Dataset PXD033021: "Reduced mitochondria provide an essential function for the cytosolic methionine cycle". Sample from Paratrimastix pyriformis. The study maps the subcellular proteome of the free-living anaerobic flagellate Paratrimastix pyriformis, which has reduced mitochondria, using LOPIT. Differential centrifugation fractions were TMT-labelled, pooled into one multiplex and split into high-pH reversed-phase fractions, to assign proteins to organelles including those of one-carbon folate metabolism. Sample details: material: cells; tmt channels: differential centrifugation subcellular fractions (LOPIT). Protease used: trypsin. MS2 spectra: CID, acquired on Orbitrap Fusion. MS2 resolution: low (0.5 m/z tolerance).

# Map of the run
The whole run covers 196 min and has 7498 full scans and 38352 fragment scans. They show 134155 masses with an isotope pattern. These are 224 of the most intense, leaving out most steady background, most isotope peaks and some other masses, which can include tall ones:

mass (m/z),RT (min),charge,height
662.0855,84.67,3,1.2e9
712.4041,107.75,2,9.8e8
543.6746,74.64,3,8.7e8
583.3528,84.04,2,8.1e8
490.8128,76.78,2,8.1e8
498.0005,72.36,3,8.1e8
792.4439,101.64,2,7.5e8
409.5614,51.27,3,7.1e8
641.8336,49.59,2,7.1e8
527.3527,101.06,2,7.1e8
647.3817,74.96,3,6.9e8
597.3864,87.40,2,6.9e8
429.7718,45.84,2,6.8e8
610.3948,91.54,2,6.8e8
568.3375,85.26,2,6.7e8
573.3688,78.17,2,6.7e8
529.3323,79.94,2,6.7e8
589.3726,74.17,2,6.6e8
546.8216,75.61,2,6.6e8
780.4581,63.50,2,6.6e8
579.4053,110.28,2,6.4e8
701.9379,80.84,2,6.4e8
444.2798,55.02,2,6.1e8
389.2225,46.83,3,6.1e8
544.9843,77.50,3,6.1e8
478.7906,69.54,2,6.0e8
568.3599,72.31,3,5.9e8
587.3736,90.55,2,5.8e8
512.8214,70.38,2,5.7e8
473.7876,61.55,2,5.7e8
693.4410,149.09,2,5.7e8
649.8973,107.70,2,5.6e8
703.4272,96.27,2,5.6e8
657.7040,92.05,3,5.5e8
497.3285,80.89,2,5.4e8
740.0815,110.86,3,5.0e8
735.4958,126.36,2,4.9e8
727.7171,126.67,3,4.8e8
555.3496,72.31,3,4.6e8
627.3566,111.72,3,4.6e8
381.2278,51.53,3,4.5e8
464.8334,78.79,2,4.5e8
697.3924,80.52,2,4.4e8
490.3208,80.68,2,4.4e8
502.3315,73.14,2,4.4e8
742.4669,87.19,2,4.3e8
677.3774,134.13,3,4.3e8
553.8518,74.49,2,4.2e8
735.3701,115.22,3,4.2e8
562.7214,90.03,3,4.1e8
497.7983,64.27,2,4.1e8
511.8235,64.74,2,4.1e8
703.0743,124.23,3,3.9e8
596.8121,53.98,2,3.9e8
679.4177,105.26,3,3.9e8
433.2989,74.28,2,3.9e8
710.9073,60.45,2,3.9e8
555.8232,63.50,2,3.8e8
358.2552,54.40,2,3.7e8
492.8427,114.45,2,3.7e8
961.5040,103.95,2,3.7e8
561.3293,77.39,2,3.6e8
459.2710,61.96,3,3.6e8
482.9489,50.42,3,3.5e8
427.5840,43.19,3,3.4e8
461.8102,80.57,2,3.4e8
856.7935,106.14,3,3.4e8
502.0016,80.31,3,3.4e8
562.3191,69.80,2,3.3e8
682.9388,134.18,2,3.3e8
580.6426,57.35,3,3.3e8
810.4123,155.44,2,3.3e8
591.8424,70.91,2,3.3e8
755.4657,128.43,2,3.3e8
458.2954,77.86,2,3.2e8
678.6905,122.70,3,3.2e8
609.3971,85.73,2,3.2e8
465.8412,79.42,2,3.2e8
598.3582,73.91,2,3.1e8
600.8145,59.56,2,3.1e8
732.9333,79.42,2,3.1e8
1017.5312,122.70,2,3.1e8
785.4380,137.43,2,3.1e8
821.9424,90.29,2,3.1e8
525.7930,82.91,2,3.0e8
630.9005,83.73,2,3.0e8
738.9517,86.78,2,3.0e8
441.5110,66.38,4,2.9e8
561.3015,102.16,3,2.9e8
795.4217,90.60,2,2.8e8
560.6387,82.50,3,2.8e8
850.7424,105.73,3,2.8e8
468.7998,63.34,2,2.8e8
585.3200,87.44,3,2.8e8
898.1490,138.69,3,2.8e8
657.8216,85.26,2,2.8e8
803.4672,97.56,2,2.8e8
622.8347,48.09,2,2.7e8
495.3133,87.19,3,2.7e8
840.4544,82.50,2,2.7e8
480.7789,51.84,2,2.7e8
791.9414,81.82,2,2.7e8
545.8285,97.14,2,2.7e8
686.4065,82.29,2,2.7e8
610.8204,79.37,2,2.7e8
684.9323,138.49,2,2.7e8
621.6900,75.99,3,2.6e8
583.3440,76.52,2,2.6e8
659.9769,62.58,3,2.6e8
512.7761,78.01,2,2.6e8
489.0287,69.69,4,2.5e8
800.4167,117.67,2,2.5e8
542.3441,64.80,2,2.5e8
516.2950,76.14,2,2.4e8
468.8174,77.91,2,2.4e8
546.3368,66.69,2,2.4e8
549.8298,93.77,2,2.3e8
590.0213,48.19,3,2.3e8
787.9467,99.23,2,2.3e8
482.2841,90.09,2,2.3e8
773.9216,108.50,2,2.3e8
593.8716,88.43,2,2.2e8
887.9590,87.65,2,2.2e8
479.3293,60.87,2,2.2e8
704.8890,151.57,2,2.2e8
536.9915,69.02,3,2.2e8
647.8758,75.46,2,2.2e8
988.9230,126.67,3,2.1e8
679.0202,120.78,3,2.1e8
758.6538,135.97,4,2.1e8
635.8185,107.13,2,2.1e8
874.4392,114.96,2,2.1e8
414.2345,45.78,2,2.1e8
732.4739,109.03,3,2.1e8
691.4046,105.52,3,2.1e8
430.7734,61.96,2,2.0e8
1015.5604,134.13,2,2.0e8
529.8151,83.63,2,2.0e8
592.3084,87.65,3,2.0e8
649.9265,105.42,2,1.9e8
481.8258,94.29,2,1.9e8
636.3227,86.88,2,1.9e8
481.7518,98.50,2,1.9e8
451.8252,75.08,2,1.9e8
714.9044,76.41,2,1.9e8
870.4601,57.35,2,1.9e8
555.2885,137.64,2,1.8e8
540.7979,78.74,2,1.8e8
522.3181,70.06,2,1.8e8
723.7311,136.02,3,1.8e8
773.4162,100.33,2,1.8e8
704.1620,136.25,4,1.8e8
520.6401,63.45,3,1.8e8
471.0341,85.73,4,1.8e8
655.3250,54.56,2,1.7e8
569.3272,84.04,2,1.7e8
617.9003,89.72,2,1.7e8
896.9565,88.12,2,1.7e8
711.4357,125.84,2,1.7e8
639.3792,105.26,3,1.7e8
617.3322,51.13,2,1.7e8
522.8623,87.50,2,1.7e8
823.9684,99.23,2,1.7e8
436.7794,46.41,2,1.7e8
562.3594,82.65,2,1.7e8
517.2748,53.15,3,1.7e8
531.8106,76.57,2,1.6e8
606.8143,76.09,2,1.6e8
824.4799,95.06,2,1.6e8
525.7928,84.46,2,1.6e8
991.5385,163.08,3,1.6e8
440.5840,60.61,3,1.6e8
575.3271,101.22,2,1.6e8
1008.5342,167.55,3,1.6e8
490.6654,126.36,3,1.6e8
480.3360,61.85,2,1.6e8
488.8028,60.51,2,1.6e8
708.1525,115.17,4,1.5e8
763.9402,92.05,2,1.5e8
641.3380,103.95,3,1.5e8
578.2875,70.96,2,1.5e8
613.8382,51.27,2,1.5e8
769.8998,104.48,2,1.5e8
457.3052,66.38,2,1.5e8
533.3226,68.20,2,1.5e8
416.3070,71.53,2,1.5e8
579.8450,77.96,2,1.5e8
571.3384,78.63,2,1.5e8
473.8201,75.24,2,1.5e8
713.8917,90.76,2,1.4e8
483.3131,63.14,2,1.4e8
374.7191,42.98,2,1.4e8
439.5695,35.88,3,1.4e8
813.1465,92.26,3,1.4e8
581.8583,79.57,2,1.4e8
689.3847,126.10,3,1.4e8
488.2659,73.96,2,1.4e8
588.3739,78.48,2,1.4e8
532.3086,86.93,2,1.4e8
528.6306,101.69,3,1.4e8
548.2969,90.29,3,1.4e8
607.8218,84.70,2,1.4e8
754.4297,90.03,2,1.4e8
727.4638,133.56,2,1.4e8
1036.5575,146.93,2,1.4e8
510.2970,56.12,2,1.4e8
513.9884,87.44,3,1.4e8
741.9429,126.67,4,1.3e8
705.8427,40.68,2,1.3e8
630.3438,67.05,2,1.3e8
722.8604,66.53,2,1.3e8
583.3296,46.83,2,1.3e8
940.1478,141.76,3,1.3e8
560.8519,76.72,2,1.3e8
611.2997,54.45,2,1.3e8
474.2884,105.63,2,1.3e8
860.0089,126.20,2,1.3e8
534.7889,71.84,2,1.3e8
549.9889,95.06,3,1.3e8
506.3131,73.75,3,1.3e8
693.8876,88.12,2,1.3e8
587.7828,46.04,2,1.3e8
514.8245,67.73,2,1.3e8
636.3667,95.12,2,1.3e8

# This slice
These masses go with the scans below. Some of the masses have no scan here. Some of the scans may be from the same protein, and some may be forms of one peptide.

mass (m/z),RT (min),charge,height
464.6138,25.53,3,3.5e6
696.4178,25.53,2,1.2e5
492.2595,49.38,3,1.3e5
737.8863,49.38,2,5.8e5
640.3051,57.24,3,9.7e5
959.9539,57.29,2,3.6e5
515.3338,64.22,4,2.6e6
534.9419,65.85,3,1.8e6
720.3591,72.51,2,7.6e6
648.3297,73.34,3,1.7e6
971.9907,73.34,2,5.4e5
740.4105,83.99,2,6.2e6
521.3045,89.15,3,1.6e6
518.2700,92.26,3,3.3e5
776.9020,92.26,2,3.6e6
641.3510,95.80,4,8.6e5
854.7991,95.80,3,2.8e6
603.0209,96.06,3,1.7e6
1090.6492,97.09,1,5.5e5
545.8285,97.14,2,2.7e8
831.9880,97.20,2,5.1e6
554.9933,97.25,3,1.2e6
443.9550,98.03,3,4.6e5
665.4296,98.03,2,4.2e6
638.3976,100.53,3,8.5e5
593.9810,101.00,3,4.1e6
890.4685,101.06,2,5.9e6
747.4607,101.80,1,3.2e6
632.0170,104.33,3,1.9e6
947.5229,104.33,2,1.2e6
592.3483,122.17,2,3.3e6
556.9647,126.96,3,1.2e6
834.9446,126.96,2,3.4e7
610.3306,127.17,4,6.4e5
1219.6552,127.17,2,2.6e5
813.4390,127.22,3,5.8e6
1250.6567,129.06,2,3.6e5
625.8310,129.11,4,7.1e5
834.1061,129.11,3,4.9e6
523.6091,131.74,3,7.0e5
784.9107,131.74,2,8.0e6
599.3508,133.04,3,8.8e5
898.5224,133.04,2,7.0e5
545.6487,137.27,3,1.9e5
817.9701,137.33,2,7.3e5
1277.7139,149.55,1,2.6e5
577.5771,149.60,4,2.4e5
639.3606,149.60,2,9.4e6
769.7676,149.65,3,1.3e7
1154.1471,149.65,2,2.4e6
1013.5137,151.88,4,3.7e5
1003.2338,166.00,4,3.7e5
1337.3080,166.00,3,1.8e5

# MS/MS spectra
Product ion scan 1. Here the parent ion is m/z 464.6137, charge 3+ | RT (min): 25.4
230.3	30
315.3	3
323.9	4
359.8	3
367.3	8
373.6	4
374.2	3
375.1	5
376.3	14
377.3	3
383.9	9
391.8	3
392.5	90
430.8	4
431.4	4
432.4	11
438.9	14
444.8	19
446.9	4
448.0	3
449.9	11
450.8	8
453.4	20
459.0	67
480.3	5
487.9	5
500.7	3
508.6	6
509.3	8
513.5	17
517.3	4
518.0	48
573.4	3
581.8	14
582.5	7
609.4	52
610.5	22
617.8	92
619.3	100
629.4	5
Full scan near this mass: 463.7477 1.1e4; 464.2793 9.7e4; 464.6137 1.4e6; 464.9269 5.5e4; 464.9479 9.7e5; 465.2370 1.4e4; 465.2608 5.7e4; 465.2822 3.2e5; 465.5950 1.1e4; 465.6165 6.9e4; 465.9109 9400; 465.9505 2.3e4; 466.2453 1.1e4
Fragment ions:
y1 +K(tmt) 376.3
y4(2+) +HNR 392.5
y6(2+) +LE 513.5
b1 +(tmt)-H 367.3
b2 +L 480.3
b3 +E 609.4
b5(2+) +HN 430.8
prec-H2O(3+) 459.0
y1+i 377.3
b3+i 610.5
Likeliest peptide: (tmt)-HLEHNRK(tmt) 99%

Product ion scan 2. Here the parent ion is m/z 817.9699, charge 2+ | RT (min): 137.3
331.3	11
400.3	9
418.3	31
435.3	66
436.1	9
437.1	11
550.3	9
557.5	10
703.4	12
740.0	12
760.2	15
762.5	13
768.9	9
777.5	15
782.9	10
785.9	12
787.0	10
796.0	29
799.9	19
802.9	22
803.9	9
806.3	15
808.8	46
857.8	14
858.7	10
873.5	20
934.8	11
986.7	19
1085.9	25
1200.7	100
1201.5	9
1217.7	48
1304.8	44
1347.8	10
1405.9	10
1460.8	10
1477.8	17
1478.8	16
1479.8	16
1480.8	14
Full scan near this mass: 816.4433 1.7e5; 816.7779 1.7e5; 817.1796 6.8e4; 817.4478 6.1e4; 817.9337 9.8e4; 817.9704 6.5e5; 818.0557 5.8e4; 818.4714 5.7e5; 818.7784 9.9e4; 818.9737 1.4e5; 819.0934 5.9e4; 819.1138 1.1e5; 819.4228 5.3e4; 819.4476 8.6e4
Fragment ions:
y3 +FLR 435.3
y4 +D 550.3
y6 +LV 762.5
y11 1217.7
y12 +S 1304.8
b1 +(tmt)-T 331.3
b2 +S 418.3
b5 +PTS 703.4
b6 +G 760.2
b7 +L 873.5
b8 +L 986.7
b9 +V 1085.9
b10 +D 1200.7
b11 +F 1347.8
b12 +L 1460.8
b2-H2O 400.3
prec-H2O(2+) 808.8
y3+i 436.1
Likeliest peptide: (tmt)-TSPTSGLLVDFLR 99%

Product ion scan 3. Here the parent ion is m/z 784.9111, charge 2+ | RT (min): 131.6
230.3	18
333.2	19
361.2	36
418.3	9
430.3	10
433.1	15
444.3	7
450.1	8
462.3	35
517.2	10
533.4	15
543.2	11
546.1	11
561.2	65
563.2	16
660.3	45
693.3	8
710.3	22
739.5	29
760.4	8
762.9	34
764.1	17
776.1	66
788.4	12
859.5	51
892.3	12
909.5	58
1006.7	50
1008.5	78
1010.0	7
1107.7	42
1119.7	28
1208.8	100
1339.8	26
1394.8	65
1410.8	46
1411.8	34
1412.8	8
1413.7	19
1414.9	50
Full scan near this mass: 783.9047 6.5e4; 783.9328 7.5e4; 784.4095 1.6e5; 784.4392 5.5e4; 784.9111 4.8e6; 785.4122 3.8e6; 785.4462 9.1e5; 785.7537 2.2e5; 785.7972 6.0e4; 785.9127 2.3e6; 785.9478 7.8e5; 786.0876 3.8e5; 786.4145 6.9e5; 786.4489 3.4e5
Fragment ions:
y3 +C(cam)DR 450.1
y4 +L 563.2
y5 +F 710.3
y7 +QA 909.5
y8 +V 1008.5
y9 +V 1107.7
y10 +T 1208.8
b1 +(tmt)-M 361.2
b2 +T 462.3
b3 +V 561.2
b4 +V 660.3
b5 +Q 788.4
b6 +A 859.5
b7 +F 1006.7
b8 +L 1119.7
b10 +C(cam)D 1394.8
y3-NH3 433.1
y5-NH3 693.3
y7-NH3 892.3
b2-H2O 444.3
b3-H2O 543.2
a1 333.2
a3 533.4
a5 760.4
prec-H2O(2+) 776.1
Likeliest peptide: (tmt)-MTVVQAFLC(cam)DR 99%

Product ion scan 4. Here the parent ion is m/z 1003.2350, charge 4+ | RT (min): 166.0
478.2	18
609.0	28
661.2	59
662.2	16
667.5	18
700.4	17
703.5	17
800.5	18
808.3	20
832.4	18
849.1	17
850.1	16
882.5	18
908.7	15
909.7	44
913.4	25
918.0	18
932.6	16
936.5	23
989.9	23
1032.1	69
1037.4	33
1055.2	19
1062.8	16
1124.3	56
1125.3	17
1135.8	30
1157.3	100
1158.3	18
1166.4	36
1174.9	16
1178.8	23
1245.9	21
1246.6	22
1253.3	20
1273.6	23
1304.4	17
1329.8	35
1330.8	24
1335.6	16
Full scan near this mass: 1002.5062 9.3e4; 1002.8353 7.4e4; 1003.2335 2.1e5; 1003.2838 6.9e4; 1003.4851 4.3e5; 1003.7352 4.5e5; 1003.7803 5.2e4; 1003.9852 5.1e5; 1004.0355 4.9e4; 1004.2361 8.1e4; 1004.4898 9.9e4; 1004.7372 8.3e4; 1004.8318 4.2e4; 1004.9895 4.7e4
Fragment ions:
y4 478.2
y8 936.5
y9 +T 1037.4
y12 +QGL 1335.6
y20(2+) 1124.3
y21(2+) +T 1174.9
b5 800.5
b6 +L 913.4
y6-NH3 661.2
y6-NH3+i 662.2
Likeliest peptide: (tmt)-LVETQLSSM(ox)VAEETAQVDYYTAQGLTEEAEMATR 90%

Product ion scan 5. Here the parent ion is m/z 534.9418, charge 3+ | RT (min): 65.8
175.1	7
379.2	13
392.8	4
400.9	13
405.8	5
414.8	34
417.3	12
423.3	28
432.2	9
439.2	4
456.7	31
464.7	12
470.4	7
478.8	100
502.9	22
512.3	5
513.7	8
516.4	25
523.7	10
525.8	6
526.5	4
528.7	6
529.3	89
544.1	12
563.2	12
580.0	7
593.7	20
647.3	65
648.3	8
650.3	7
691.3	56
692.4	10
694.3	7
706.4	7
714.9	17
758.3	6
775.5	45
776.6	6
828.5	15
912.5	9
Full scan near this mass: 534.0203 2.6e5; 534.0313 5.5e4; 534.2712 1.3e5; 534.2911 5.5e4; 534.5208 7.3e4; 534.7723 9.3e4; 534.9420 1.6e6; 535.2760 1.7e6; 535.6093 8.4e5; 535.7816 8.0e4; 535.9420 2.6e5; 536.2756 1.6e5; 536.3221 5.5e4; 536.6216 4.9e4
Fragment ions:
y1 +R 175.1
y3 +LE 417.3
y4 +V 516.4
y5 +M 647.3
y6 +Q 775.5
y7 +H 912.5
y7(2+) 456.7
b2 +(tmt)-AM 432.2
b3 +M 563.2
b4 +Q 691.3
b5 +H 828.5
b5(2+) 414.8
b6(2+) +Q 478.8
b7(2+) +M 544.1
b8(2+) +V 593.7
b9(2+) +L 650.3
b10(2+) +E 714.9
y6-NH3 758.3
y6-H2O(2+) 379.2
b5-H2O(2+) 405.8
y5+i 648.3
b4+i 692.4
y6+i 776.6
Likeliest peptide: (tmt)-AMMQHQMVLER 99%

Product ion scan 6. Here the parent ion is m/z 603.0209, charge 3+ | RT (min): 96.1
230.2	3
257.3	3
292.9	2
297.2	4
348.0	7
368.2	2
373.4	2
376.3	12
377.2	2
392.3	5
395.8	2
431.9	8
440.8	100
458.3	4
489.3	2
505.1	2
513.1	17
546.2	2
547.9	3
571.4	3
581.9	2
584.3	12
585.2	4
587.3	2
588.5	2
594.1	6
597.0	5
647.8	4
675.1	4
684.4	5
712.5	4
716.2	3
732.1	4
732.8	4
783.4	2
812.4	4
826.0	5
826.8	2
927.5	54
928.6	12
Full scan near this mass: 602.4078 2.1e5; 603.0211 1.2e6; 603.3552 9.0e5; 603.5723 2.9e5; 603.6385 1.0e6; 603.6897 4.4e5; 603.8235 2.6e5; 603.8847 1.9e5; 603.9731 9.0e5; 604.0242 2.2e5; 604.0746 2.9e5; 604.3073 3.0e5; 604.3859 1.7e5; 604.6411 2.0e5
Fragment ions:
y1 +K(tmt) 376.3
y3 +AH 584.3
y4 +Q 712.5
y5 +A 783.4
y6(2+) +P 440.8
b2 +(tmt)-ID 458.3
b3 +L 571.4
b4 +L 684.4
b5 +Q 812.4
b6 +D 927.5
b10(2+) 647.8
y2 or b7(2+) 513.1
y1+i 377.2
y3+i 585.2
b6+i 928.6
Likeliest peptide: (tmt)-IDLLQDPAQAHK(tmt) 99%

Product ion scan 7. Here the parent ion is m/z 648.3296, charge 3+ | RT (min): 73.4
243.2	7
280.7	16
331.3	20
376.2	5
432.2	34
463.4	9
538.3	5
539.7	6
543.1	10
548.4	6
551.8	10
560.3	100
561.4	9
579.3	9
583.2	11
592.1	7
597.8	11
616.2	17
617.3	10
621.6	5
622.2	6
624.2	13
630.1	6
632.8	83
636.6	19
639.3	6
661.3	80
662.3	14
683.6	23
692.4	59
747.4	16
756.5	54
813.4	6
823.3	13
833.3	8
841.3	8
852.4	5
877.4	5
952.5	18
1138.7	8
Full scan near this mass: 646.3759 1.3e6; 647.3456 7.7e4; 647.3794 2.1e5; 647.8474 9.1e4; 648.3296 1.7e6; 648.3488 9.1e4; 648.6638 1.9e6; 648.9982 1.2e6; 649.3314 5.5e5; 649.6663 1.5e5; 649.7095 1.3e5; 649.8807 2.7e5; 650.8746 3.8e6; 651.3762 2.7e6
Fragment ions:
y1 +K(tmt) 376.2
y2 +S 463.4
y3 +P 560.3
y3(2+) 280.7
y4 +T 661.3
y4(2+) 331.3
y9(2+) 551.8
y10(2+) +Q 616.2
y13(2+) +PPS 756.5
y15(2+) +QN 877.4
b3 +(ac)-M(ox)QN 432.2
b7 841.3
b13(2+) 692.4
y9-H2O(2+) 543.1
y13-H2O(2+) 747.4
b7-H2O 823.3
b10-H2O(2+) 539.7
b11-H2O(2+) 583.2
b12-H2O(2+) 632.8
b13-H2O(2+) 683.6
y3+i 561.4
y4+i 662.3
Likeliest peptide: (ac)-M(ox)QNPPSQPTGSVTPSK(tmt) 99%

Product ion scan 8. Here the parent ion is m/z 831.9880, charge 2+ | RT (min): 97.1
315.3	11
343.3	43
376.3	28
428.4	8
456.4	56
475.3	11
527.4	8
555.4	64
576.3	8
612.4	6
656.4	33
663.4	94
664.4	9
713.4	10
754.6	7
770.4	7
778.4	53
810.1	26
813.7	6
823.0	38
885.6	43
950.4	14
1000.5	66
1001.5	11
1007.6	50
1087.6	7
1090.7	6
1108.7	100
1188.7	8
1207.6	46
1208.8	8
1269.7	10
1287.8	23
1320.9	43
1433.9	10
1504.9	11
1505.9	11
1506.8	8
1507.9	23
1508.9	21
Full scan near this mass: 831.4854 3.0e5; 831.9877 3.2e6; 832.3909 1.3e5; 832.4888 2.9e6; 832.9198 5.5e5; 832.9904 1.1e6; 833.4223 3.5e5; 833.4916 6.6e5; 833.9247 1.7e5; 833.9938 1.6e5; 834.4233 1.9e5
Fragment ions:
y1 +K(tmt) 376.3
y2 +V 475.3
y3 +T 576.3
y4 +S 663.4
y5 +D 778.4
y7 +GD 950.4
y8 +G 1007.6
y9 +T 1108.7
y10 +V 1207.6
y11 +L 1320.9
b1 +(tmt)-L 343.3
b2 +L 456.4
b3 +V 555.4
b4 +T 656.4
b5 +G 713.4
b6 +G 770.4
b7 +D 885.6
b8 +D 1000.5
b9 +S 1087.6
b10 +T 1188.7
b11 +V 1287.8
y9-H2O 1090.7
b11-H2O 1269.7
a1 315.3
a2 428.4
a3 527.4
prec-H2O(2+) 823.0
y4+i 664.4
b8+i 1001.5
y10+i 1208.8
Likeliest peptide: (tmt)-LLVTGGDDSTVK(tmt) 99%

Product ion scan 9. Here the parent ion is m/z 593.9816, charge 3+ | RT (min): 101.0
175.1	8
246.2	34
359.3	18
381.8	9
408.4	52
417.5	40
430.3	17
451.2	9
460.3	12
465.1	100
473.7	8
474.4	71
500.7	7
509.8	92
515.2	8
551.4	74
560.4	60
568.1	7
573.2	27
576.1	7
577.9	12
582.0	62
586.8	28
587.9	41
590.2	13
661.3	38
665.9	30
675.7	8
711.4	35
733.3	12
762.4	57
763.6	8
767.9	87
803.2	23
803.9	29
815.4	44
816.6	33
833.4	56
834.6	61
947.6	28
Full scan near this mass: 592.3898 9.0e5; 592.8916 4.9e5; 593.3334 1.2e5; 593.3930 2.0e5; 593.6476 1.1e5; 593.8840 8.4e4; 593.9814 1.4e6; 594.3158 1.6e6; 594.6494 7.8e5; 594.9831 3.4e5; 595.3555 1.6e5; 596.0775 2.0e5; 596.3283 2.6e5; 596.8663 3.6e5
Fragment ions:
y1 +R 175.1
y2 +A 246.2
y3 +I 359.3
y4 +A 430.3
y5 +C(cam) 590.2
y6 +A 661.3
y7 +T 762.4
y7(2+) 381.8
y8 +A 833.4
y8(2+) 417.5
y9(2+) +I 473.7
y11(2+) +DT 582.0
b2 +(tmt)-MV 460.3
b5 +TGD 733.3
b6 +T 834.6
b7 +I 947.6
b8(2+) +A 509.8
b9(2+) +T 560.4
b12(2+) +AC(cam)A 711.4
b13(2+) +I 767.9
b14(2+) +A 803.9
y10-H2O(2+) 515.2
b8-H2O(2+) 500.7
b9-H2O(2+) 551.4
b10-H2O(2+) 586.8
y7+i 763.6
Likeliest peptide: (tmt)-MVTGDTIATAC(cam)AIAR 99%

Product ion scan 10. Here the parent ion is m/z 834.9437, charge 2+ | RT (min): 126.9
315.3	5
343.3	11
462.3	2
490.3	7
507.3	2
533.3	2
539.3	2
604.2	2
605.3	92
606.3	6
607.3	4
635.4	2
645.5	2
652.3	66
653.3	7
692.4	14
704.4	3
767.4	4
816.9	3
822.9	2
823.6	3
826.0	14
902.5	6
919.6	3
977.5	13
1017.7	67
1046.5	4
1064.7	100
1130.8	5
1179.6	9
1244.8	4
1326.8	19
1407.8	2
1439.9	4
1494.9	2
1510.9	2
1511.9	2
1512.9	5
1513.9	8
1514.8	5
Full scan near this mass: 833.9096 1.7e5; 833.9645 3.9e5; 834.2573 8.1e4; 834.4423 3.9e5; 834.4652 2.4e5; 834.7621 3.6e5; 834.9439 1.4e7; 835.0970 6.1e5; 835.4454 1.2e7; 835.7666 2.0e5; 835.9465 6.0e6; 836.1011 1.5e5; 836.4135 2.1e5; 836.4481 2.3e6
Fragment ions:
y4 539.3
y5 +I 652.3
y6 +D 767.4
y8 +PI 977.5
y9 +S 1064.7
y10 +D 1179.6
y11 +F 1326.8
b1 +(tmt)-L 343.3
b2 +F 490.3
b3 +D 605.3
b4 +S 692.4
b6 +PI 902.5
b7 +D 1017.7
b8 +I 1130.8
b9 +N 1244.8
b10 +Y 1407.8
b11 +S 1494.9
y5-NH3 635.4
y9-H2O 1046.5
a1 315.3
a2 462.3
prec-H2O(2+) 826.0
b3+i 606.3
y5+i 653.3
Likeliest peptide: (tmt)-LFDSPIDINYSR 99%

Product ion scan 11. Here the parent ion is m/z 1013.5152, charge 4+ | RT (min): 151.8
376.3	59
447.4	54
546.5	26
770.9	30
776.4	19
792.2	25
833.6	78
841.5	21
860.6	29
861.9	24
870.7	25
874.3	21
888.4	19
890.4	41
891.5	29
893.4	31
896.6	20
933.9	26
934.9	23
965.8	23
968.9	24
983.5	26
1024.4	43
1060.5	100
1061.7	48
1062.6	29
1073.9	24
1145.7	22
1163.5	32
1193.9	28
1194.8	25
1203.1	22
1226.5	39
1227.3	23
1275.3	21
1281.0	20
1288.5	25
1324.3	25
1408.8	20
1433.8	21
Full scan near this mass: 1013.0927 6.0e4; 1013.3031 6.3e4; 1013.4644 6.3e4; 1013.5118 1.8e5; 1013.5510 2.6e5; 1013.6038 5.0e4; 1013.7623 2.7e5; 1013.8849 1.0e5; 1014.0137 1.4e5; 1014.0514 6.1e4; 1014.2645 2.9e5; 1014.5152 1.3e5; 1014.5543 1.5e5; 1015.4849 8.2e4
Fragment ions:
y1 +K(tmt) 376.3
y2 +A 447.4
y3 +V 546.5
y5 +TE 776.4
y6 +G 833.6
y24(2+) 1281.0
b6 890.4
b8 +AV 1060.5
b16(2+) 896.6
b19(2+) +AAL 1024.4
b21(2+) +NE 1145.7
b24(2+) +ADV 1288.5
b6+i 891.5
Likeliest peptide: (tmt)-AM(ox)DEVVAVTGDGTNDAAALNEADVGLAMGITGTEVAK(tmt) 85%

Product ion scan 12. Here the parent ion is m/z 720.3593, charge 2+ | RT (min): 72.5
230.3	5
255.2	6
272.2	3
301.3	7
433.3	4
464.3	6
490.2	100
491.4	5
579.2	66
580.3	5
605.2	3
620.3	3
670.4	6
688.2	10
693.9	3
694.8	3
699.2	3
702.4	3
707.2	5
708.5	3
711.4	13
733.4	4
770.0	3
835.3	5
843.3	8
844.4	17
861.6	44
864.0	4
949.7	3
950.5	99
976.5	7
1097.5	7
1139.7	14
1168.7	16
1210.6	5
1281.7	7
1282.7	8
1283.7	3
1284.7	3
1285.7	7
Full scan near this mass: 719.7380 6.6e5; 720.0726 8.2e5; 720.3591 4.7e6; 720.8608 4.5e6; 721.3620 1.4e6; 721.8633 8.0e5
Fragment ions:
y2 +PR 272.2
y4 +FA 490.2
y5 +D 605.2
y7 +GA 733.4
y8 +Q 861.6
y9 +D 976.5
y10 +Y 1139.7
b1 +(tmt)-A 301.3
b2 +Y 464.3
b3 +D 579.2
b4 +Q 707.2
b6 +GA 835.3
b7 +D 950.5
b8 +F 1097.5
b9 +A 1168.7
y2-NH3 255.2
y8-H2O 843.3
y8-NH3 844.4
prec-H2O(2+) 711.4
y4+i 491.4
b3+i 580.3
Likeliest peptide: (tmt)-AYDQGADFAPR 99%

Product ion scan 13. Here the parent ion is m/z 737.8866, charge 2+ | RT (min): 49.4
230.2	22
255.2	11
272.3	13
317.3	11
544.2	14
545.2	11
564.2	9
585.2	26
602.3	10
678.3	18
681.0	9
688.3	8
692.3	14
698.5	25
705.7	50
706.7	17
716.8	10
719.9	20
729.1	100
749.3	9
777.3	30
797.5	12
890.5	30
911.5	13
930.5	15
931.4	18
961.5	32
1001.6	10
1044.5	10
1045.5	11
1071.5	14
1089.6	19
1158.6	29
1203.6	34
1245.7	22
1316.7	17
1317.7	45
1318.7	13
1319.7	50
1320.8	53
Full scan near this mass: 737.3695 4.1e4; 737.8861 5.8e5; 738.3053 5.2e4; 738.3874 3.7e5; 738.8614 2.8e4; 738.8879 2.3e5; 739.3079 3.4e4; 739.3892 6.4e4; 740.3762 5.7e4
Fragment ions:
y2 +PR 272.3
y5 +AQN 585.2
y6 +I 698.5
y7 +V 797.5
y8 +N 911.5
y9 +C(cam) 1071.5
y10 +S 1158.6
b1 +(tmt)-S 317.3
b3 +SC(cam) 564.2
b4 +N 678.3
b5 +V 777.3
b6 +I 890.5
b7 +A 961.5
b8 +Q 1089.6
b9 +N 1203.6
y2-NH3 255.2
prec-H2O(2+) 729.1
Likeliest peptide: (tmt)-SSC(cam)NVIAQNPR 99%

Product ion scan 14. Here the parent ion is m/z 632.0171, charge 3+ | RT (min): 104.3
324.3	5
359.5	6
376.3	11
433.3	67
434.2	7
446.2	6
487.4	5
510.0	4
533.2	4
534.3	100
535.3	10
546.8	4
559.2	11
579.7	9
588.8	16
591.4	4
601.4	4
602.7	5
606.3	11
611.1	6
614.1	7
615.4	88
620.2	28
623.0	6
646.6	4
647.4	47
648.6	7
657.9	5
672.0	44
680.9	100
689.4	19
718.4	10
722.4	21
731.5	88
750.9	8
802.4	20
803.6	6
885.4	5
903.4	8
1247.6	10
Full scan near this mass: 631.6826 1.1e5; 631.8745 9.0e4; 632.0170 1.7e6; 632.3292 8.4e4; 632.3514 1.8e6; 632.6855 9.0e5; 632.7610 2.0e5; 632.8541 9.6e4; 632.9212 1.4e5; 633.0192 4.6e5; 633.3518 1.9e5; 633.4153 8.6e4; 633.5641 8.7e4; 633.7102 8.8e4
Fragment ions:
y1 +K(tmt) 376.3
y2 +G 433.3
y3 +T 534.3
y4 +I 647.4
y4(2+) 324.3
y5 +A 718.4
y9(2+) 546.8
b4 689.4
b5 +L 802.4
b6 +T 903.4
b7(2+) +N(deam) 510.0
b9(2+) +GT 588.8
b10 +A 1247.6
b11(2+) +I 680.9
b12(2+) +T 731.5
y8-H2O(2+) 487.4
b3-NH3 559.2
b6-H2O 885.4
b9-H2O(2+) 579.7
b10-H2O(2+) 615.4
b11-H2O(2+) 672.0
b12-H2O(2+) 722.4
b13-H2O(2+) 750.9
y2+i 434.2
y3+i 535.3
y4+i 648.6
b5+i 803.6
Likeliest peptide: (tmt)-EC(cam)GILTN(deam)GTAITGK(tmt) 95%

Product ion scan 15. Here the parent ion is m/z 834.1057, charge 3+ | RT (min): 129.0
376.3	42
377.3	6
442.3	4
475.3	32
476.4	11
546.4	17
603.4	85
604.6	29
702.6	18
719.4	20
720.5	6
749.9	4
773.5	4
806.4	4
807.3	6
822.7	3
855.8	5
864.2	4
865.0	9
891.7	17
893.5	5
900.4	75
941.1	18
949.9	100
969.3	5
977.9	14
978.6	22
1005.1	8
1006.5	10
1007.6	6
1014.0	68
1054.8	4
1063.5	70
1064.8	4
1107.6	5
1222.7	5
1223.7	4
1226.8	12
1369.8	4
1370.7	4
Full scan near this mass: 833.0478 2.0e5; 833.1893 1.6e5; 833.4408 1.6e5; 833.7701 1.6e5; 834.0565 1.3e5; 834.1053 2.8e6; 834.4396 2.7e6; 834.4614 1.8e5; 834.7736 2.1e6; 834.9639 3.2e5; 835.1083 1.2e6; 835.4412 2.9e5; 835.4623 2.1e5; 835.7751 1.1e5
Fragment ions:
y1 +K(tmt) 376.3
y2 +V 475.3
y3 +A 546.4
y4 +G 603.4
y5 +V 702.6
y6 +A 773.5
y15(2+) 891.7
b4 719.4
b5 +S 806.4
b6 +S 893.5
b7 +L 1006.5
b8 +T 1107.6
b9 +D 1222.7
b10 +F 1369.8
b11(2+) +E 749.9
b14(2+) +NDA 900.4
b15(2+) +V 949.9
b16(2+) +G 977.9
b17(2+) +A 1014.0
b18(2+) +V 1063.5
y1+i 377.3
y2+i 476.4
y4+i 604.6
b4+i 720.5
b7+i 1007.6
b9+i 1223.7
b10+i 1370.7
Likeliest peptide: (tmt)-QM(ox)TISSLTDFENDAVGAVK(tmt) 99%

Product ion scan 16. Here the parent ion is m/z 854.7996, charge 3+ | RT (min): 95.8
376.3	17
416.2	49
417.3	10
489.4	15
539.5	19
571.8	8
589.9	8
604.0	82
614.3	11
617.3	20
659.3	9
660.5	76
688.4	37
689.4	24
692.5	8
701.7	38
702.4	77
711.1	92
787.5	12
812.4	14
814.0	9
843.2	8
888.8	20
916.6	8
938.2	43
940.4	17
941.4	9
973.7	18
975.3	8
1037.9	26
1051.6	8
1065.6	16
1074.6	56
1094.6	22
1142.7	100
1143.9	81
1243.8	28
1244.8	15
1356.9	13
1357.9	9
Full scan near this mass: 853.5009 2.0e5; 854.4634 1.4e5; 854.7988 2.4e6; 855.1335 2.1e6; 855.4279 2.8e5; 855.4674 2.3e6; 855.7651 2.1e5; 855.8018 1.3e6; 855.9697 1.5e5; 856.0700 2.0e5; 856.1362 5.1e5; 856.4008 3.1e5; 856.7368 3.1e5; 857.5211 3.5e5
Fragment ions:
y1 +K(tmt) 376.3
y2 +L 489.4
y3 +Q 617.3
y4 +A 688.4
y5 +V 787.5
y6 +E 916.6
y8 +PE 1142.7
y8(2+) 571.8
y9 +T 1243.8
y10 +L 1356.9
y15(2+) 975.3
b2 +(tmt)-AD 416.2
b4 +PT 614.3
b6 +PT 812.4
b7 +Q 940.4
b8(2+) +H 539.5
b9(2+) +E 604.0
b10(2+) +L 660.5
b11(2+) +T 711.1
b14(2+) +PEE 888.8
b15(2+) +V 938.2
b16(2+) +A 973.7
b17(2+) +Q 1037.9
b2+i 417.3
b7+i 941.4
y8+i 1143.9
y9+i 1244.8
y10+i 1357.9
Likeliest peptide: (tmt)-ADPTPTQHELTPEEVAQLK(tmt) 99%

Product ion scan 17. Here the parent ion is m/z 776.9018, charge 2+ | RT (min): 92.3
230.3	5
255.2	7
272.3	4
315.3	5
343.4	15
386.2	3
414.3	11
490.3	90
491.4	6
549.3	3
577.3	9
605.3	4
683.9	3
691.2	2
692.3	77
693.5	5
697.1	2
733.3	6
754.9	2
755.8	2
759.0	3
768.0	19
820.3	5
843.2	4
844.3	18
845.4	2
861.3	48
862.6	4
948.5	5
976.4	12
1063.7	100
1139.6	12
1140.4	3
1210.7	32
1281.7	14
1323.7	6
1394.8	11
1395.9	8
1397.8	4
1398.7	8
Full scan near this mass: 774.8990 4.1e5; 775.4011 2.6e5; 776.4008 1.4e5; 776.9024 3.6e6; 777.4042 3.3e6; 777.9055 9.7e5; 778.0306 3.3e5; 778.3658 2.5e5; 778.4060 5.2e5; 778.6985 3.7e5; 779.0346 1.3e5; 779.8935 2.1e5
Relative to scan 12, this peptide measures about 113.09 Da heavier. Shared peaks include scan 12's y2, y4, y5, y7, y8, y9 and y10. Shifted by that mass: scan 12's b1 to 414.3 (b2 here), b2 to 577.3 (b3 here), b3 to 692.3 (b4 here), b4 to 820.3 (b5 here), b6 to 948.5 (b7 here).
Fragment ions:
y2 +PR 272.3
y4 +FA 490.3
y5 +D 605.3
y7 +GA 733.3
y8 +Q 861.3
y9 +D 976.4
y10 +Y 1139.6
b2 +(tmt)-LA 414.3
b3 +Y 577.3
b4 +D 692.3
b5 +Q 820.3
b7 +GA 948.5
b8 +D 1063.7
b10 +FA 1281.7
y2-NH3 255.2
y8-NH3 844.3
a1 315.3
a2 386.2
a3 549.3
b1 or y3 343.4
y11 or b9 1210.7
prec-H2O(2+) 768.0
y4+i 491.4
b4+i 693.5
y8-NH3+i 845.4
y10+i 1140.4
Likeliest peptide: (tmt)-LAYDQGADFAPR 99%

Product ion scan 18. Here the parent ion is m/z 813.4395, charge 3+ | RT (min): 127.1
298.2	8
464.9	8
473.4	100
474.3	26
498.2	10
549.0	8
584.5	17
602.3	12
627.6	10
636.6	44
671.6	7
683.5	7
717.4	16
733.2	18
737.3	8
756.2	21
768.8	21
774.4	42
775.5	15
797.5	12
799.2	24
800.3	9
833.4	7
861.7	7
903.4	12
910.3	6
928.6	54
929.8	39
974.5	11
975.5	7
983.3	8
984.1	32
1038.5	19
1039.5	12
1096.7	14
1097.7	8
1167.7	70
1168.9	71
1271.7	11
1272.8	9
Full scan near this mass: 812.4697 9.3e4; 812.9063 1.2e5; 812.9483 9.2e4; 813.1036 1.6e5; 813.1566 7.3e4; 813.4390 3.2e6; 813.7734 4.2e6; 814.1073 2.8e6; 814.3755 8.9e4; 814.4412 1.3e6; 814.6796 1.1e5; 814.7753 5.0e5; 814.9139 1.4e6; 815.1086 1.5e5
Fragment ions:
y2 +PK(tmt) 473.4
y3 +E 602.3
y4 +D 717.4
y5 +G 774.4
y6 +E 903.4
y7 +A 974.5
y10 +PEA 1271.7
y10(2+) 636.6
y13(2+) +PAA 756.2
b5 683.5
b6 +N 797.5
b7 +M 928.6
b7(2+) 464.9
b9 +PA 1096.7
b9(2+) 549.0
b10 +A 1167.7
b10(2+) 584.5
b13(2+) +PEA 733.2
b14(2+) +A 768.8
b15(2+) +E 833.4
b16(2+) +G 861.7
y10-H2O(2+) 627.6
b18(2+) or y17-NH3(2+) 983.3
y2+i 474.3
y5+i 775.5
y7+i 975.5
b9+i 1097.7
y10+i 1272.8
Likeliest peptide: (tmt)-LGGILNMPAAPEAAEGDEPK(tmt) 99%

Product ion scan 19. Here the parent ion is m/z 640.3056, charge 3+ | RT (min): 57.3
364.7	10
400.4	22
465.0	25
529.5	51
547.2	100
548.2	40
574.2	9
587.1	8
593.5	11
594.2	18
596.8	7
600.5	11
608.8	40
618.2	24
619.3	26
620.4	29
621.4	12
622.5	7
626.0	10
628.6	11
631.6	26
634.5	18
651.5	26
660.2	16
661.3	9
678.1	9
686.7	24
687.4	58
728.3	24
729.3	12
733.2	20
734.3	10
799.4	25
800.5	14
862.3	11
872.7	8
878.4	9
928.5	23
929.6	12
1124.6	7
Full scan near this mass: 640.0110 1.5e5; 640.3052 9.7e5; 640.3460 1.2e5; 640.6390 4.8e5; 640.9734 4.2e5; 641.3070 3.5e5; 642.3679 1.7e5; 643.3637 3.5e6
Fragment ions:
y4 547.2
y5 +A 618.2
y6 +D 733.2
y7 +E 862.3
y11(2+) 660.2
b5 728.3
b6 +A 799.4
b7 +E 928.5
b7(2+) 465.0
b8(2+) +E 529.5
b14(2+) 872.7
y10-H2O(2+) 587.1
b2 or b6(2+) 400.4
b10(2+) or y11-H2O(2+) 651.5
b11(2+) or y12-H2O(2+) 686.7
prec-H2O(3+) 634.5
y4+i 548.2
b5+i 729.3
y6+i 734.3
b6+i 800.5
b7+i 929.6
Likeliest peptide: (tmt)-VAEAQAEEEDAPQM(ox)R 99%

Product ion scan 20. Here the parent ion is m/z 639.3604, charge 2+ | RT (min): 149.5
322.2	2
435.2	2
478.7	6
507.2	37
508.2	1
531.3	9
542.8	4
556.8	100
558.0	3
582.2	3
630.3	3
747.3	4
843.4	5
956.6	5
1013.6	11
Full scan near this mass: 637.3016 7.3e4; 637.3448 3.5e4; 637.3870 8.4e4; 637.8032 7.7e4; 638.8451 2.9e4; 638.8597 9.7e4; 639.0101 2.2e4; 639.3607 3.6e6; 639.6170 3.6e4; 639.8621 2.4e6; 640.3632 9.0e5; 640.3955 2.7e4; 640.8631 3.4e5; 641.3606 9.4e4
Fragment ions:
y3 +GVF 322.2
y4 +I 435.2
y7 +PSQ 747.3
b3 +(tmt)-GLM 531.3
b6 +PSQ 843.4
b7 +I 956.6
b8 +G 1013.6
prec-H2O(2+) 630.3
Likeliest peptide: (tmt)-GLMPSQIGVF 90%

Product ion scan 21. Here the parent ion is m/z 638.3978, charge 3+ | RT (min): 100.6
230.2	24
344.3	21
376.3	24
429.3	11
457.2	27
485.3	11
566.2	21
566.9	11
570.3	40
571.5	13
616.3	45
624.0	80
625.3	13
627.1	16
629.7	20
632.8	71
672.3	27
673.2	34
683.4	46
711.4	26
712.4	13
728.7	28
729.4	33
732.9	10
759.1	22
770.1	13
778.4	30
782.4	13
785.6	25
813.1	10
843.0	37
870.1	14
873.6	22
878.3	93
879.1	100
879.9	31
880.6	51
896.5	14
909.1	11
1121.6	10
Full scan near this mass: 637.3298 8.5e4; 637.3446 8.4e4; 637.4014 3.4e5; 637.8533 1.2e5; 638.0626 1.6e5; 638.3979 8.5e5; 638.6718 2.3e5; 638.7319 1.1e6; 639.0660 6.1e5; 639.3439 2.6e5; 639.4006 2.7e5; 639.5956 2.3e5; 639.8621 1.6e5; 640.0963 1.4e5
Fragment ions:
y1 +K(tmt) 376.3
y4 +PVR 728.7
y9(2+) 566.2
y10(2+) +V 616.3
y11(2+) +L 672.3
y12(2+) +I 729.4
y13(2+) +L 785.6
b1 +(tmt)-N 344.3
b2 +L 457.2
b3 +I 570.3
b4 +L 683.4
b5 +V 782.4
b7 +GG 896.5
y4-NH3 711.4
a2 429.3
b3+i 571.5
y4-NH3+i 712.4
Likeliest peptide: (tmt)-NLILVGGMGTPVRK(tmt) 99%

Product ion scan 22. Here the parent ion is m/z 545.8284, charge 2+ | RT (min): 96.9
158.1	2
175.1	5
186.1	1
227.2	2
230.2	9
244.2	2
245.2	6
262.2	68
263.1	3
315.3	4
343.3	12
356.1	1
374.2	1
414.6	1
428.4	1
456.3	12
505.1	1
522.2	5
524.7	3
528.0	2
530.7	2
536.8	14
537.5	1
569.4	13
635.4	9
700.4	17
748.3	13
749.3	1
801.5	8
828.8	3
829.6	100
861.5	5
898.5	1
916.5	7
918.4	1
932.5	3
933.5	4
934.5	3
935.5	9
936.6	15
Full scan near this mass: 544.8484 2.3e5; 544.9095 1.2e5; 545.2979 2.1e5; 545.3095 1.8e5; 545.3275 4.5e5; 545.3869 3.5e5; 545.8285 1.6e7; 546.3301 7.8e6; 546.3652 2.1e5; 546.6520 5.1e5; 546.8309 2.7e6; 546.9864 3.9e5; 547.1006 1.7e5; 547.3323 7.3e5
Fragment ions:
y1 +R 175.1
y2 +S 262.2
y4 +ME 522.2
y5 +L 635.4
y6 +I 748.3
b1 +(tmt)-L 343.3
b2 +I 456.3
b3 +L 569.4
b4 +M 700.4
b5 +E 829.6
b6 +S 916.5
y2-H2O 244.2
y2-NH3 245.2
b6-H2O 898.5
a1 315.3
a5 801.5
prec-H2O(2+) 536.8
y6+i 749.3
Likeliest peptide: (tmt)-LILMESR 99%

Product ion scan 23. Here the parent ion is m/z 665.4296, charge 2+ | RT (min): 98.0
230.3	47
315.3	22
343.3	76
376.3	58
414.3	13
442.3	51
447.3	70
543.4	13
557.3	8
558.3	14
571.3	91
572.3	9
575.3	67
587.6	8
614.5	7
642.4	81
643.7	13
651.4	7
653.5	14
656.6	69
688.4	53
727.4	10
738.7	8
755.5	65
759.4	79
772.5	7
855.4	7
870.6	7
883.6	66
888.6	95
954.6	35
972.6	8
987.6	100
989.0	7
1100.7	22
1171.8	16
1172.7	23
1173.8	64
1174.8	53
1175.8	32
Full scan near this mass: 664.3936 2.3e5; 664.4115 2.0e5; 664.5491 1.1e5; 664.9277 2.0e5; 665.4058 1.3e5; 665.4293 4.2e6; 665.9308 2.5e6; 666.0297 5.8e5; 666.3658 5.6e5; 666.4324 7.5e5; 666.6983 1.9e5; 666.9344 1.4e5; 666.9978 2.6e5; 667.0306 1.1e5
Fragment ions:
y1 +K(tmt) 376.3
y2 +A 447.3
y3 +Q 575.3
y4 +L 688.4
y5 +A 759.4
y6 +E 888.6
y7 +V 987.6
b1 +(tmt)-L 343.3
b2 +V 442.3
b3 +E 571.3
b4 +A 642.4
b5 +L 755.5
b6 +Q 883.6
b7 +A 954.6
y3-H2O 557.3
y3-NH3 558.3
y6-H2O 870.6
a1 315.3
a2 414.3
a3 543.4
a4 614.5
prec-H2O(2+) 656.6
b3+i 572.3
Likeliest peptide: (tmt)-LVEALQAK(tmt) 99%

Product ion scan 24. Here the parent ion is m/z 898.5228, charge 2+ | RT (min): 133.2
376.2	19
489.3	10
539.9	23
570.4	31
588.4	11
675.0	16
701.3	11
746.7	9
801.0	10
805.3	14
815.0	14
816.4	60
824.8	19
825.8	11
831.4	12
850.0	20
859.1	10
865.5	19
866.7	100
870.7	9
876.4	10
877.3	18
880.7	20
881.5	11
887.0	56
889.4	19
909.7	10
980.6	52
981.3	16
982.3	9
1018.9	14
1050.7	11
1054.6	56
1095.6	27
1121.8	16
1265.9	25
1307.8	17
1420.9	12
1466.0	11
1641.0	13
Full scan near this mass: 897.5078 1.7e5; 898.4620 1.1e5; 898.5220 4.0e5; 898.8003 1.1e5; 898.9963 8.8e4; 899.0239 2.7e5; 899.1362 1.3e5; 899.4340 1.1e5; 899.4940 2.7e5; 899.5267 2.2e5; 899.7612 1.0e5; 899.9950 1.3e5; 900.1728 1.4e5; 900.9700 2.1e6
Fragment ions:
y1 +K(tmt) 376.2
y2 +L 489.3
y4 +AW 746.7
y5 +Y 909.7
y6 +A 980.6
y7 +D 1095.6
y9 +GI 1265.9
y11 +TV 1466.0
b4 588.4
b5 +I 701.3
b6 +D 816.4
b8 +AY 1050.7
b9 +A 1121.8
b10 +W 1307.8
b11 +L 1420.9
b4-H2O 570.4
prec-H2O(2+) 889.4
Likeliest peptide: (tmt)-TTVGIDAYAWLK(tmt) 99%

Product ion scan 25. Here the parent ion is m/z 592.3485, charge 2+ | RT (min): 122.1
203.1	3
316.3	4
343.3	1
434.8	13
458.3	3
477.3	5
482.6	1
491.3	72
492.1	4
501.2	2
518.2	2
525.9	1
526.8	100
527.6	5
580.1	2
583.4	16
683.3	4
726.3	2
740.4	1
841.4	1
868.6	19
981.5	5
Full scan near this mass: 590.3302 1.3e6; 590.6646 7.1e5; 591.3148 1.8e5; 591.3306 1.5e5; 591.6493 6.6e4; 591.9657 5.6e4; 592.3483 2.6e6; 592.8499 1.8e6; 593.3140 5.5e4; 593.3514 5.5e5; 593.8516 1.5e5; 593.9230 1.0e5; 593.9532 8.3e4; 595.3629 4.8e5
Fragment ions:
y2 +AL 203.1
y3 +I 316.3
b1 +(tmt)-I 343.3
b2 +D 458.3
b4 +PQ 683.3
b5 +G 740.4
b6 +Q 868.6
b7 +I 981.5
prec-H2O(2+) 583.4
Likeliest peptide: (tmt)-IDPQGQIAL 99%

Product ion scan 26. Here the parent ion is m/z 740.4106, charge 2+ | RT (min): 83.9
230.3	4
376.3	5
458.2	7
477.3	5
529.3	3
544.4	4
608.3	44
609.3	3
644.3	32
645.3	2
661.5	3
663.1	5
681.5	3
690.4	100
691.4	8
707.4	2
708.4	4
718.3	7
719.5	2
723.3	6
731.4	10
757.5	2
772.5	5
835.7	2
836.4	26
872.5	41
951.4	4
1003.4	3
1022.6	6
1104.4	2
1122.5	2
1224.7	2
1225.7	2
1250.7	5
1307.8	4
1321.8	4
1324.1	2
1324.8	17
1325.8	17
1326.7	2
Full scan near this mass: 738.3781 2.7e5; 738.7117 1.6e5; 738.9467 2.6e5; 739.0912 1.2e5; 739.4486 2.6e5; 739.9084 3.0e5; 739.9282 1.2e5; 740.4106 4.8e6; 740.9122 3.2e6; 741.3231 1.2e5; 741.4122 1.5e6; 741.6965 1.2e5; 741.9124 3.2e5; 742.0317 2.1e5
Fragment ions:
y1 +K(tmt) 376.3
y4 +EAM(ox) 723.3
y5 +L 836.4
y6 +D 951.4
y7 +A 1022.6
b2 +(tmt)-LD 458.2
b3 +A 529.3
b4 +D 644.3
b5 +L 757.5
b8 +EAM(ox) 1104.4
prec-H2O(2+) 731.4
b4+i 645.3
Likeliest peptide: (tmt)-LDADLEAM(ox)K(tmt) 80%

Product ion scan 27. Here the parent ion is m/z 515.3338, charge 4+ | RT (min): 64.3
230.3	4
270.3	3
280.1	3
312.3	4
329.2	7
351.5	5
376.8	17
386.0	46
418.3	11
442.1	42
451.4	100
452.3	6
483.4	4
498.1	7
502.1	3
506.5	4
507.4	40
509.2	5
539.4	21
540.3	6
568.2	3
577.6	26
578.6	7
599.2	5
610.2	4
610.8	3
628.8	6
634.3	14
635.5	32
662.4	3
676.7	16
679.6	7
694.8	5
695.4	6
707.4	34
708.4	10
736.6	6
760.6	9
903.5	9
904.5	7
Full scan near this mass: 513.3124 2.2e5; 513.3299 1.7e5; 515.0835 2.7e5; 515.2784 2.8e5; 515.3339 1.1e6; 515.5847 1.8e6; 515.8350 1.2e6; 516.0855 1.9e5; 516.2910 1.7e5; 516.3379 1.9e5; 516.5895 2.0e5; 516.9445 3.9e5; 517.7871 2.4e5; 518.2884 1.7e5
Fragment ions:
y3 +PGR 329.2
y4 +L 442.1
y5 +P 539.4
y5(2+) 270.3
y6 +A 610.2
y7 +P 707.4
y9 +PV 903.5
y11(2+) +PK(tmt) 679.6
y12(2+) +N 736.6
b2(2+) +(tmt)-K(tmt)N 351.5
b6(2+) 676.7
b6(3+) 451.4
b8(2+) +PA 760.6
b8(3+) 507.4
b10(3+) +PL 577.6
y5+i 540.3
y7+i 708.4
y9+i 904.5
Likeliest peptide: (tmt)-K(tmt)NPK(tmt)PVPAPLPGR 99%

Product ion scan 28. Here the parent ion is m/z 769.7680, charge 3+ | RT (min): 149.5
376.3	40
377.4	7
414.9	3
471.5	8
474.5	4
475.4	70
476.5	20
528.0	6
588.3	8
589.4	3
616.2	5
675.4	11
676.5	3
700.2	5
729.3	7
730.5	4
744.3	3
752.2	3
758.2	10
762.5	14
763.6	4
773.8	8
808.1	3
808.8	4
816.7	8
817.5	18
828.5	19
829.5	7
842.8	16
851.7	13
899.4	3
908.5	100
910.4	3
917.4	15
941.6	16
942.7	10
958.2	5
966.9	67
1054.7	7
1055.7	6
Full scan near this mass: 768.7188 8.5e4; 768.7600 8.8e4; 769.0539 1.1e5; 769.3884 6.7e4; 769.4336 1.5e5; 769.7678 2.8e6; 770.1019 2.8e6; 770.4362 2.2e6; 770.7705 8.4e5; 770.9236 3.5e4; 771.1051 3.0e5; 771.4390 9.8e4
Fragment ions:
y1 +K(tmt) 376.3
y2 +V 475.4
y5 +SSI 762.5
b4 616.2
b5 +I 729.3
b6 +V 828.5
b7 +I 941.6
b7(2+) 471.5
b8 +L 1054.7
b8(2+) 528.0
b12(2+) 773.8
b15(2+) +SSI 917.4
b16(2+) +V 966.9
b13-H2O(2+) 808.1
b14-H2O(2+) 851.7
b15-H2O(2+) 908.5
y1+i 377.4
y2+i 476.5
b5+i 730.5
y5+i 763.6
b6+i 829.5
b7+i 942.7
b8+i 1055.7
Likeliest peptide: (tmt)-EAADIVILDDNFSSIVK(tmt) 99%

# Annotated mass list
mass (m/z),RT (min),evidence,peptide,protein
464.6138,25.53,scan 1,(tmt)-HLEHNRK(tmt),40S ribosomal protein S13 (A0ABQ8V238)
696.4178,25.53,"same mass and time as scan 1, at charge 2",(tmt)-HLEHNRK(tmt),40S ribosomal protein S13 (A0ABQ8V238)
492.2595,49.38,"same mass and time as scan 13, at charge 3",(tmt)-SSC(cam)NVIAQNPR,Periodic tryptophan protein 1 (A0ABQ8UIM8)
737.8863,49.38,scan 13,(tmt)-SSC(cam)NVIAQNPR,Periodic tryptophan protein 1 (A0ABQ8UIM8)
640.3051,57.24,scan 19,(tmt)-VAEAQAEEEDAPQM(ox)R,Periodic tryptophan protein 1 (A0ABQ8UIM8)
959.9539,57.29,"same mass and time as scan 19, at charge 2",(tmt)-VAEAQAEEEDAPQM(ox)R,Periodic tryptophan protein 1 (A0ABQ8UIM8)
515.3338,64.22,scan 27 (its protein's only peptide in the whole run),(tmt)-K(tmt)NPK(tmt)PVPAPLPGR,Uncharacterized protein (A0ABQ8UHS6) (rests on one peptide)
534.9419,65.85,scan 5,(tmt)-AMMQHQMVLER,Xpg i-region protein (A0ABQ8UIS4)
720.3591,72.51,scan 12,(tmt)-AYDQGADFAPR,Uncharacterized protein (A0ABQ8UHC5)
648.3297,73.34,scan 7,(ac)-M(ox)QNPPSQPTGSVTPSK(tmt),Polypyrimidine tract-binding protein 3 (A0ABQ8UZY9)
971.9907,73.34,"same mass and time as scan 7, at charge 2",(ac)-M(ox)QNPPSQPTGSVTPSK(tmt),Polypyrimidine tract-binding protein 3 (A0ABQ8UZY9)
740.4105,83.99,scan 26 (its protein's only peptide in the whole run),(tmt)-LDADLEAM(ox)K(tmt) (uncertain),"Uncharacterized protein (A0ABQ8UPB9), if the peptide is right (rests on one peptide)"
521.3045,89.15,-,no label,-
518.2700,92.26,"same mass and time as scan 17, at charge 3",(tmt)-LAYDQGADFAPR,Uncharacterized protein (A0ABQ8UHC5)
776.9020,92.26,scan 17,(tmt)-LAYDQGADFAPR,Uncharacterized protein (A0ABQ8UHC5)
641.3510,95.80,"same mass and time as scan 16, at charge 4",(tmt)-ADPTPTQHELTPEEVAQLK(tmt),Periodic tryptophan protein 1 (A0ABQ8UIM8)
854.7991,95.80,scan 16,(tmt)-ADPTPTQHELTPEEVAQLK(tmt),Periodic tryptophan protein 1 (A0ABQ8UIM8)
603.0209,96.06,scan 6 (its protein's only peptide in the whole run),(tmt)-IDLLQDPAQAHK(tmt),Heterogeneous nuclear ribonucleoprotein Q (A0ABQ8UK91) (rests on one peptide)
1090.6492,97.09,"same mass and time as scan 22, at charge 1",(tmt)-LILMESR,40S ribosomal protein S13 (A0ABQ8V238)
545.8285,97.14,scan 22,(tmt)-LILMESR,40S ribosomal protein S13 (A0ABQ8V238)
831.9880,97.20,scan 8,(tmt)-LLVTGGDDSTVK(tmt),Periodic tryptophan protein 1 (A0ABQ8UIM8)
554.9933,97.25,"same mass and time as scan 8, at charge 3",(tmt)-LLVTGGDDSTVK(tmt),Periodic tryptophan protein 1 (A0ABQ8UIM8)
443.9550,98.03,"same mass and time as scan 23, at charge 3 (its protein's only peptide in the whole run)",(tmt)-LVEALQAK(tmt),RWD domain-containing protein (A0ABQ8UAU0) (rests on one peptide)
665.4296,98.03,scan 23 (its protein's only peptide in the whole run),(tmt)-LVEALQAK(tmt),RWD domain-containing protein (A0ABQ8UAU0) (rests on one peptide)
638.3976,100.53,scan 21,(tmt)-NLILVGGMGTPVRK(tmt),Uncharacterized protein (A0ABQ8UHC5)
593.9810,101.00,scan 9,(tmt)-MVTGDTIATAC(cam)AIAR,Ion-transporting P-type ATPase (A0ABQ8UUE7)
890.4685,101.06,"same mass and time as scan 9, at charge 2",(tmt)-MVTGDTIATAC(cam)AIAR,Ion-transporting P-type ATPase (A0ABQ8UUE7)
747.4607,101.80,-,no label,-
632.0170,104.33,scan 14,(tmt)-EC(cam)GILTN(deam)GTAITGK(tmt),Ion-transporting P-type ATPase (A0ABQ8UUE7)
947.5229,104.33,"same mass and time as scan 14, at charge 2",(tmt)-EC(cam)GILTN(deam)GTAITGK(tmt),Ion-transporting P-type ATPase (A0ABQ8UUE7)
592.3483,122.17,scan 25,(tmt)-IDPQGQIAL,Uncharacterized protein (A0ABQ8UHC5)
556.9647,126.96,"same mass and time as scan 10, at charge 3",(tmt)-LFDSPIDINYSR,Polypyrimidine tract-binding protein 3 (A0ABQ8UZY9)
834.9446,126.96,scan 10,(tmt)-LFDSPIDINYSR,Polypyrimidine tract-binding protein 3 (A0ABQ8UZY9)
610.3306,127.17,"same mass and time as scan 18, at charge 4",(tmt)-LGGILNMPAAPEAAEGDEPK(tmt),Periodic tryptophan protein 1 (A0ABQ8UIM8)
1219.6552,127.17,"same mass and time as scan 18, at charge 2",(tmt)-LGGILNMPAAPEAAEGDEPK(tmt),Periodic tryptophan protein 1 (A0ABQ8UIM8)
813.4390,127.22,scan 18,(tmt)-LGGILNMPAAPEAAEGDEPK(tmt),Periodic tryptophan protein 1 (A0ABQ8UIM8)
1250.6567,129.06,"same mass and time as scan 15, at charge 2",(tmt)-QM(ox)TISSLTDFENDAVGAVK(tmt),Uncharacterized protein (A0ABQ8UHC5)
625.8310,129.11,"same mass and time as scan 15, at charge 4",(tmt)-QM(ox)TISSLTDFENDAVGAVK(tmt),Uncharacterized protein (A0ABQ8UHC5)
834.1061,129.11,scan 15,(tmt)-QM(ox)TISSLTDFENDAVGAVK(tmt),Uncharacterized protein (A0ABQ8UHC5)
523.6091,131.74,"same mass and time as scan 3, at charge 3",(tmt)-MTVVQAFLC(cam)DR,Ion-transporting P-type ATPase (A0ABQ8UUE7)
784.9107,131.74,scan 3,(tmt)-MTVVQAFLC(cam)DR,Ion-transporting P-type ATPase (A0ABQ8UUE7)
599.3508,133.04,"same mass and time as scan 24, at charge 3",(tmt)-TTVGIDAYAWLK(tmt),Xpg i-region protein (A0ABQ8UIS4)
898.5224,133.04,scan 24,(tmt)-TTVGIDAYAWLK(tmt),Xpg i-region protein (A0ABQ8UIS4)
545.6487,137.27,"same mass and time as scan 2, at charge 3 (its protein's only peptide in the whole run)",(tmt)-TSPTSGLLVDFLR,Vam6/Vps39-like protein vacuolar protein sorting-associated protein 39 (A0ABQ8ULC7) (rests on one peptide)
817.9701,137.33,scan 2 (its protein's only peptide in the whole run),(tmt)-TSPTSGLLVDFLR,Vam6/Vps39-like protein vacuolar protein sorting-associated protein 39 (A0ABQ8ULC7) (rests on one peptide)
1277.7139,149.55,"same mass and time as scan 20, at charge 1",(tmt)-GLMPSQIGVF,40S ribosomal protein S13 (A0ABQ8V238)
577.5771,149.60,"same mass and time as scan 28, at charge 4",(tmt)-EAADIVILDDNFSSIVK(tmt),Ion-transporting P-type ATPase (A0ABQ8UUE7)
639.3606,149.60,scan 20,(tmt)-GLMPSQIGVF,40S ribosomal protein S13 (A0ABQ8V238)
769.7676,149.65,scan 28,(tmt)-EAADIVILDDNFSSIVK(tmt),Ion-transporting P-type ATPase (A0ABQ8UUE7)
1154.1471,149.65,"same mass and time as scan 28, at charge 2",(tmt)-EAADIVILDDNFSSIVK(tmt),Ion-transporting P-type ATPase (A0ABQ8UUE7)
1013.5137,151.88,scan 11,(tmt)-AM(ox)DEVVAVTGDGTNDAAALNEADVGLAMGITGTEVAK(tmt),Ion-transporting P-type ATPase (A0ABQ8UUE7)
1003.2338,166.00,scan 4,(tmt)-LVETQLSSM(ox)VAEETAQVDYYTAQGLTEEAEMATR,Uncharacterized protein (A0ABQ8UHC5)
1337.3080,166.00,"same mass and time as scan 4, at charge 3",(tmt)-LVETQLSSM(ox)VAEETAQVDYYTAQGLTEEAEMATR,Uncharacterized protein (A0ABQ8UHC5)

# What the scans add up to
- Scans 1, 20 and 22: 3 peptides of 40S ribosomal protein S13 (PAPYR_401, A0ABQ8V238). These scans cover residues 44-53, 101-107 and 115-121 of its 151 residues.
- Scans 3, 9, 11, 14 and 28: 5 peptides of Ion-transporting P-type ATPase (PAPYR_761, A0ABQ8UUE7). These scans cover residues 388-398, 627-655 and 693-746 of its 1045 residues.
- Scans 4, 12, 15, 17, 21 and 25: 6 peptides of Uncharacterized protein (PAPYR_6508, A0ABQ8UHC5). These scans cover residues 142-160, 166-186 and 196-243 of its 456 residues.
- Scans 5 and 24: 2 peptides of Xpg i-region protein (PAPYR_4929, A0ABQ8UIS4). These scans cover residues 25-36 and 281-291 of its 296 residues.
- Scans 7 and 10: 2 peptides of Polypyrimidine tract-binding protein 3 (PAPYR_406, A0ABQ8UZY9). These scans cover residues 1-16 and 305-316 of its 436 residues.
- Scans 8, 13, 16, 18 and 19: 5 peptides of Periodic tryptophan protein 1 (PAPYR_5150, A0ABQ8UIM8). These scans cover residues 13-31, 34-48, 204-223, 389-399 and 403-414 of its 497 residues.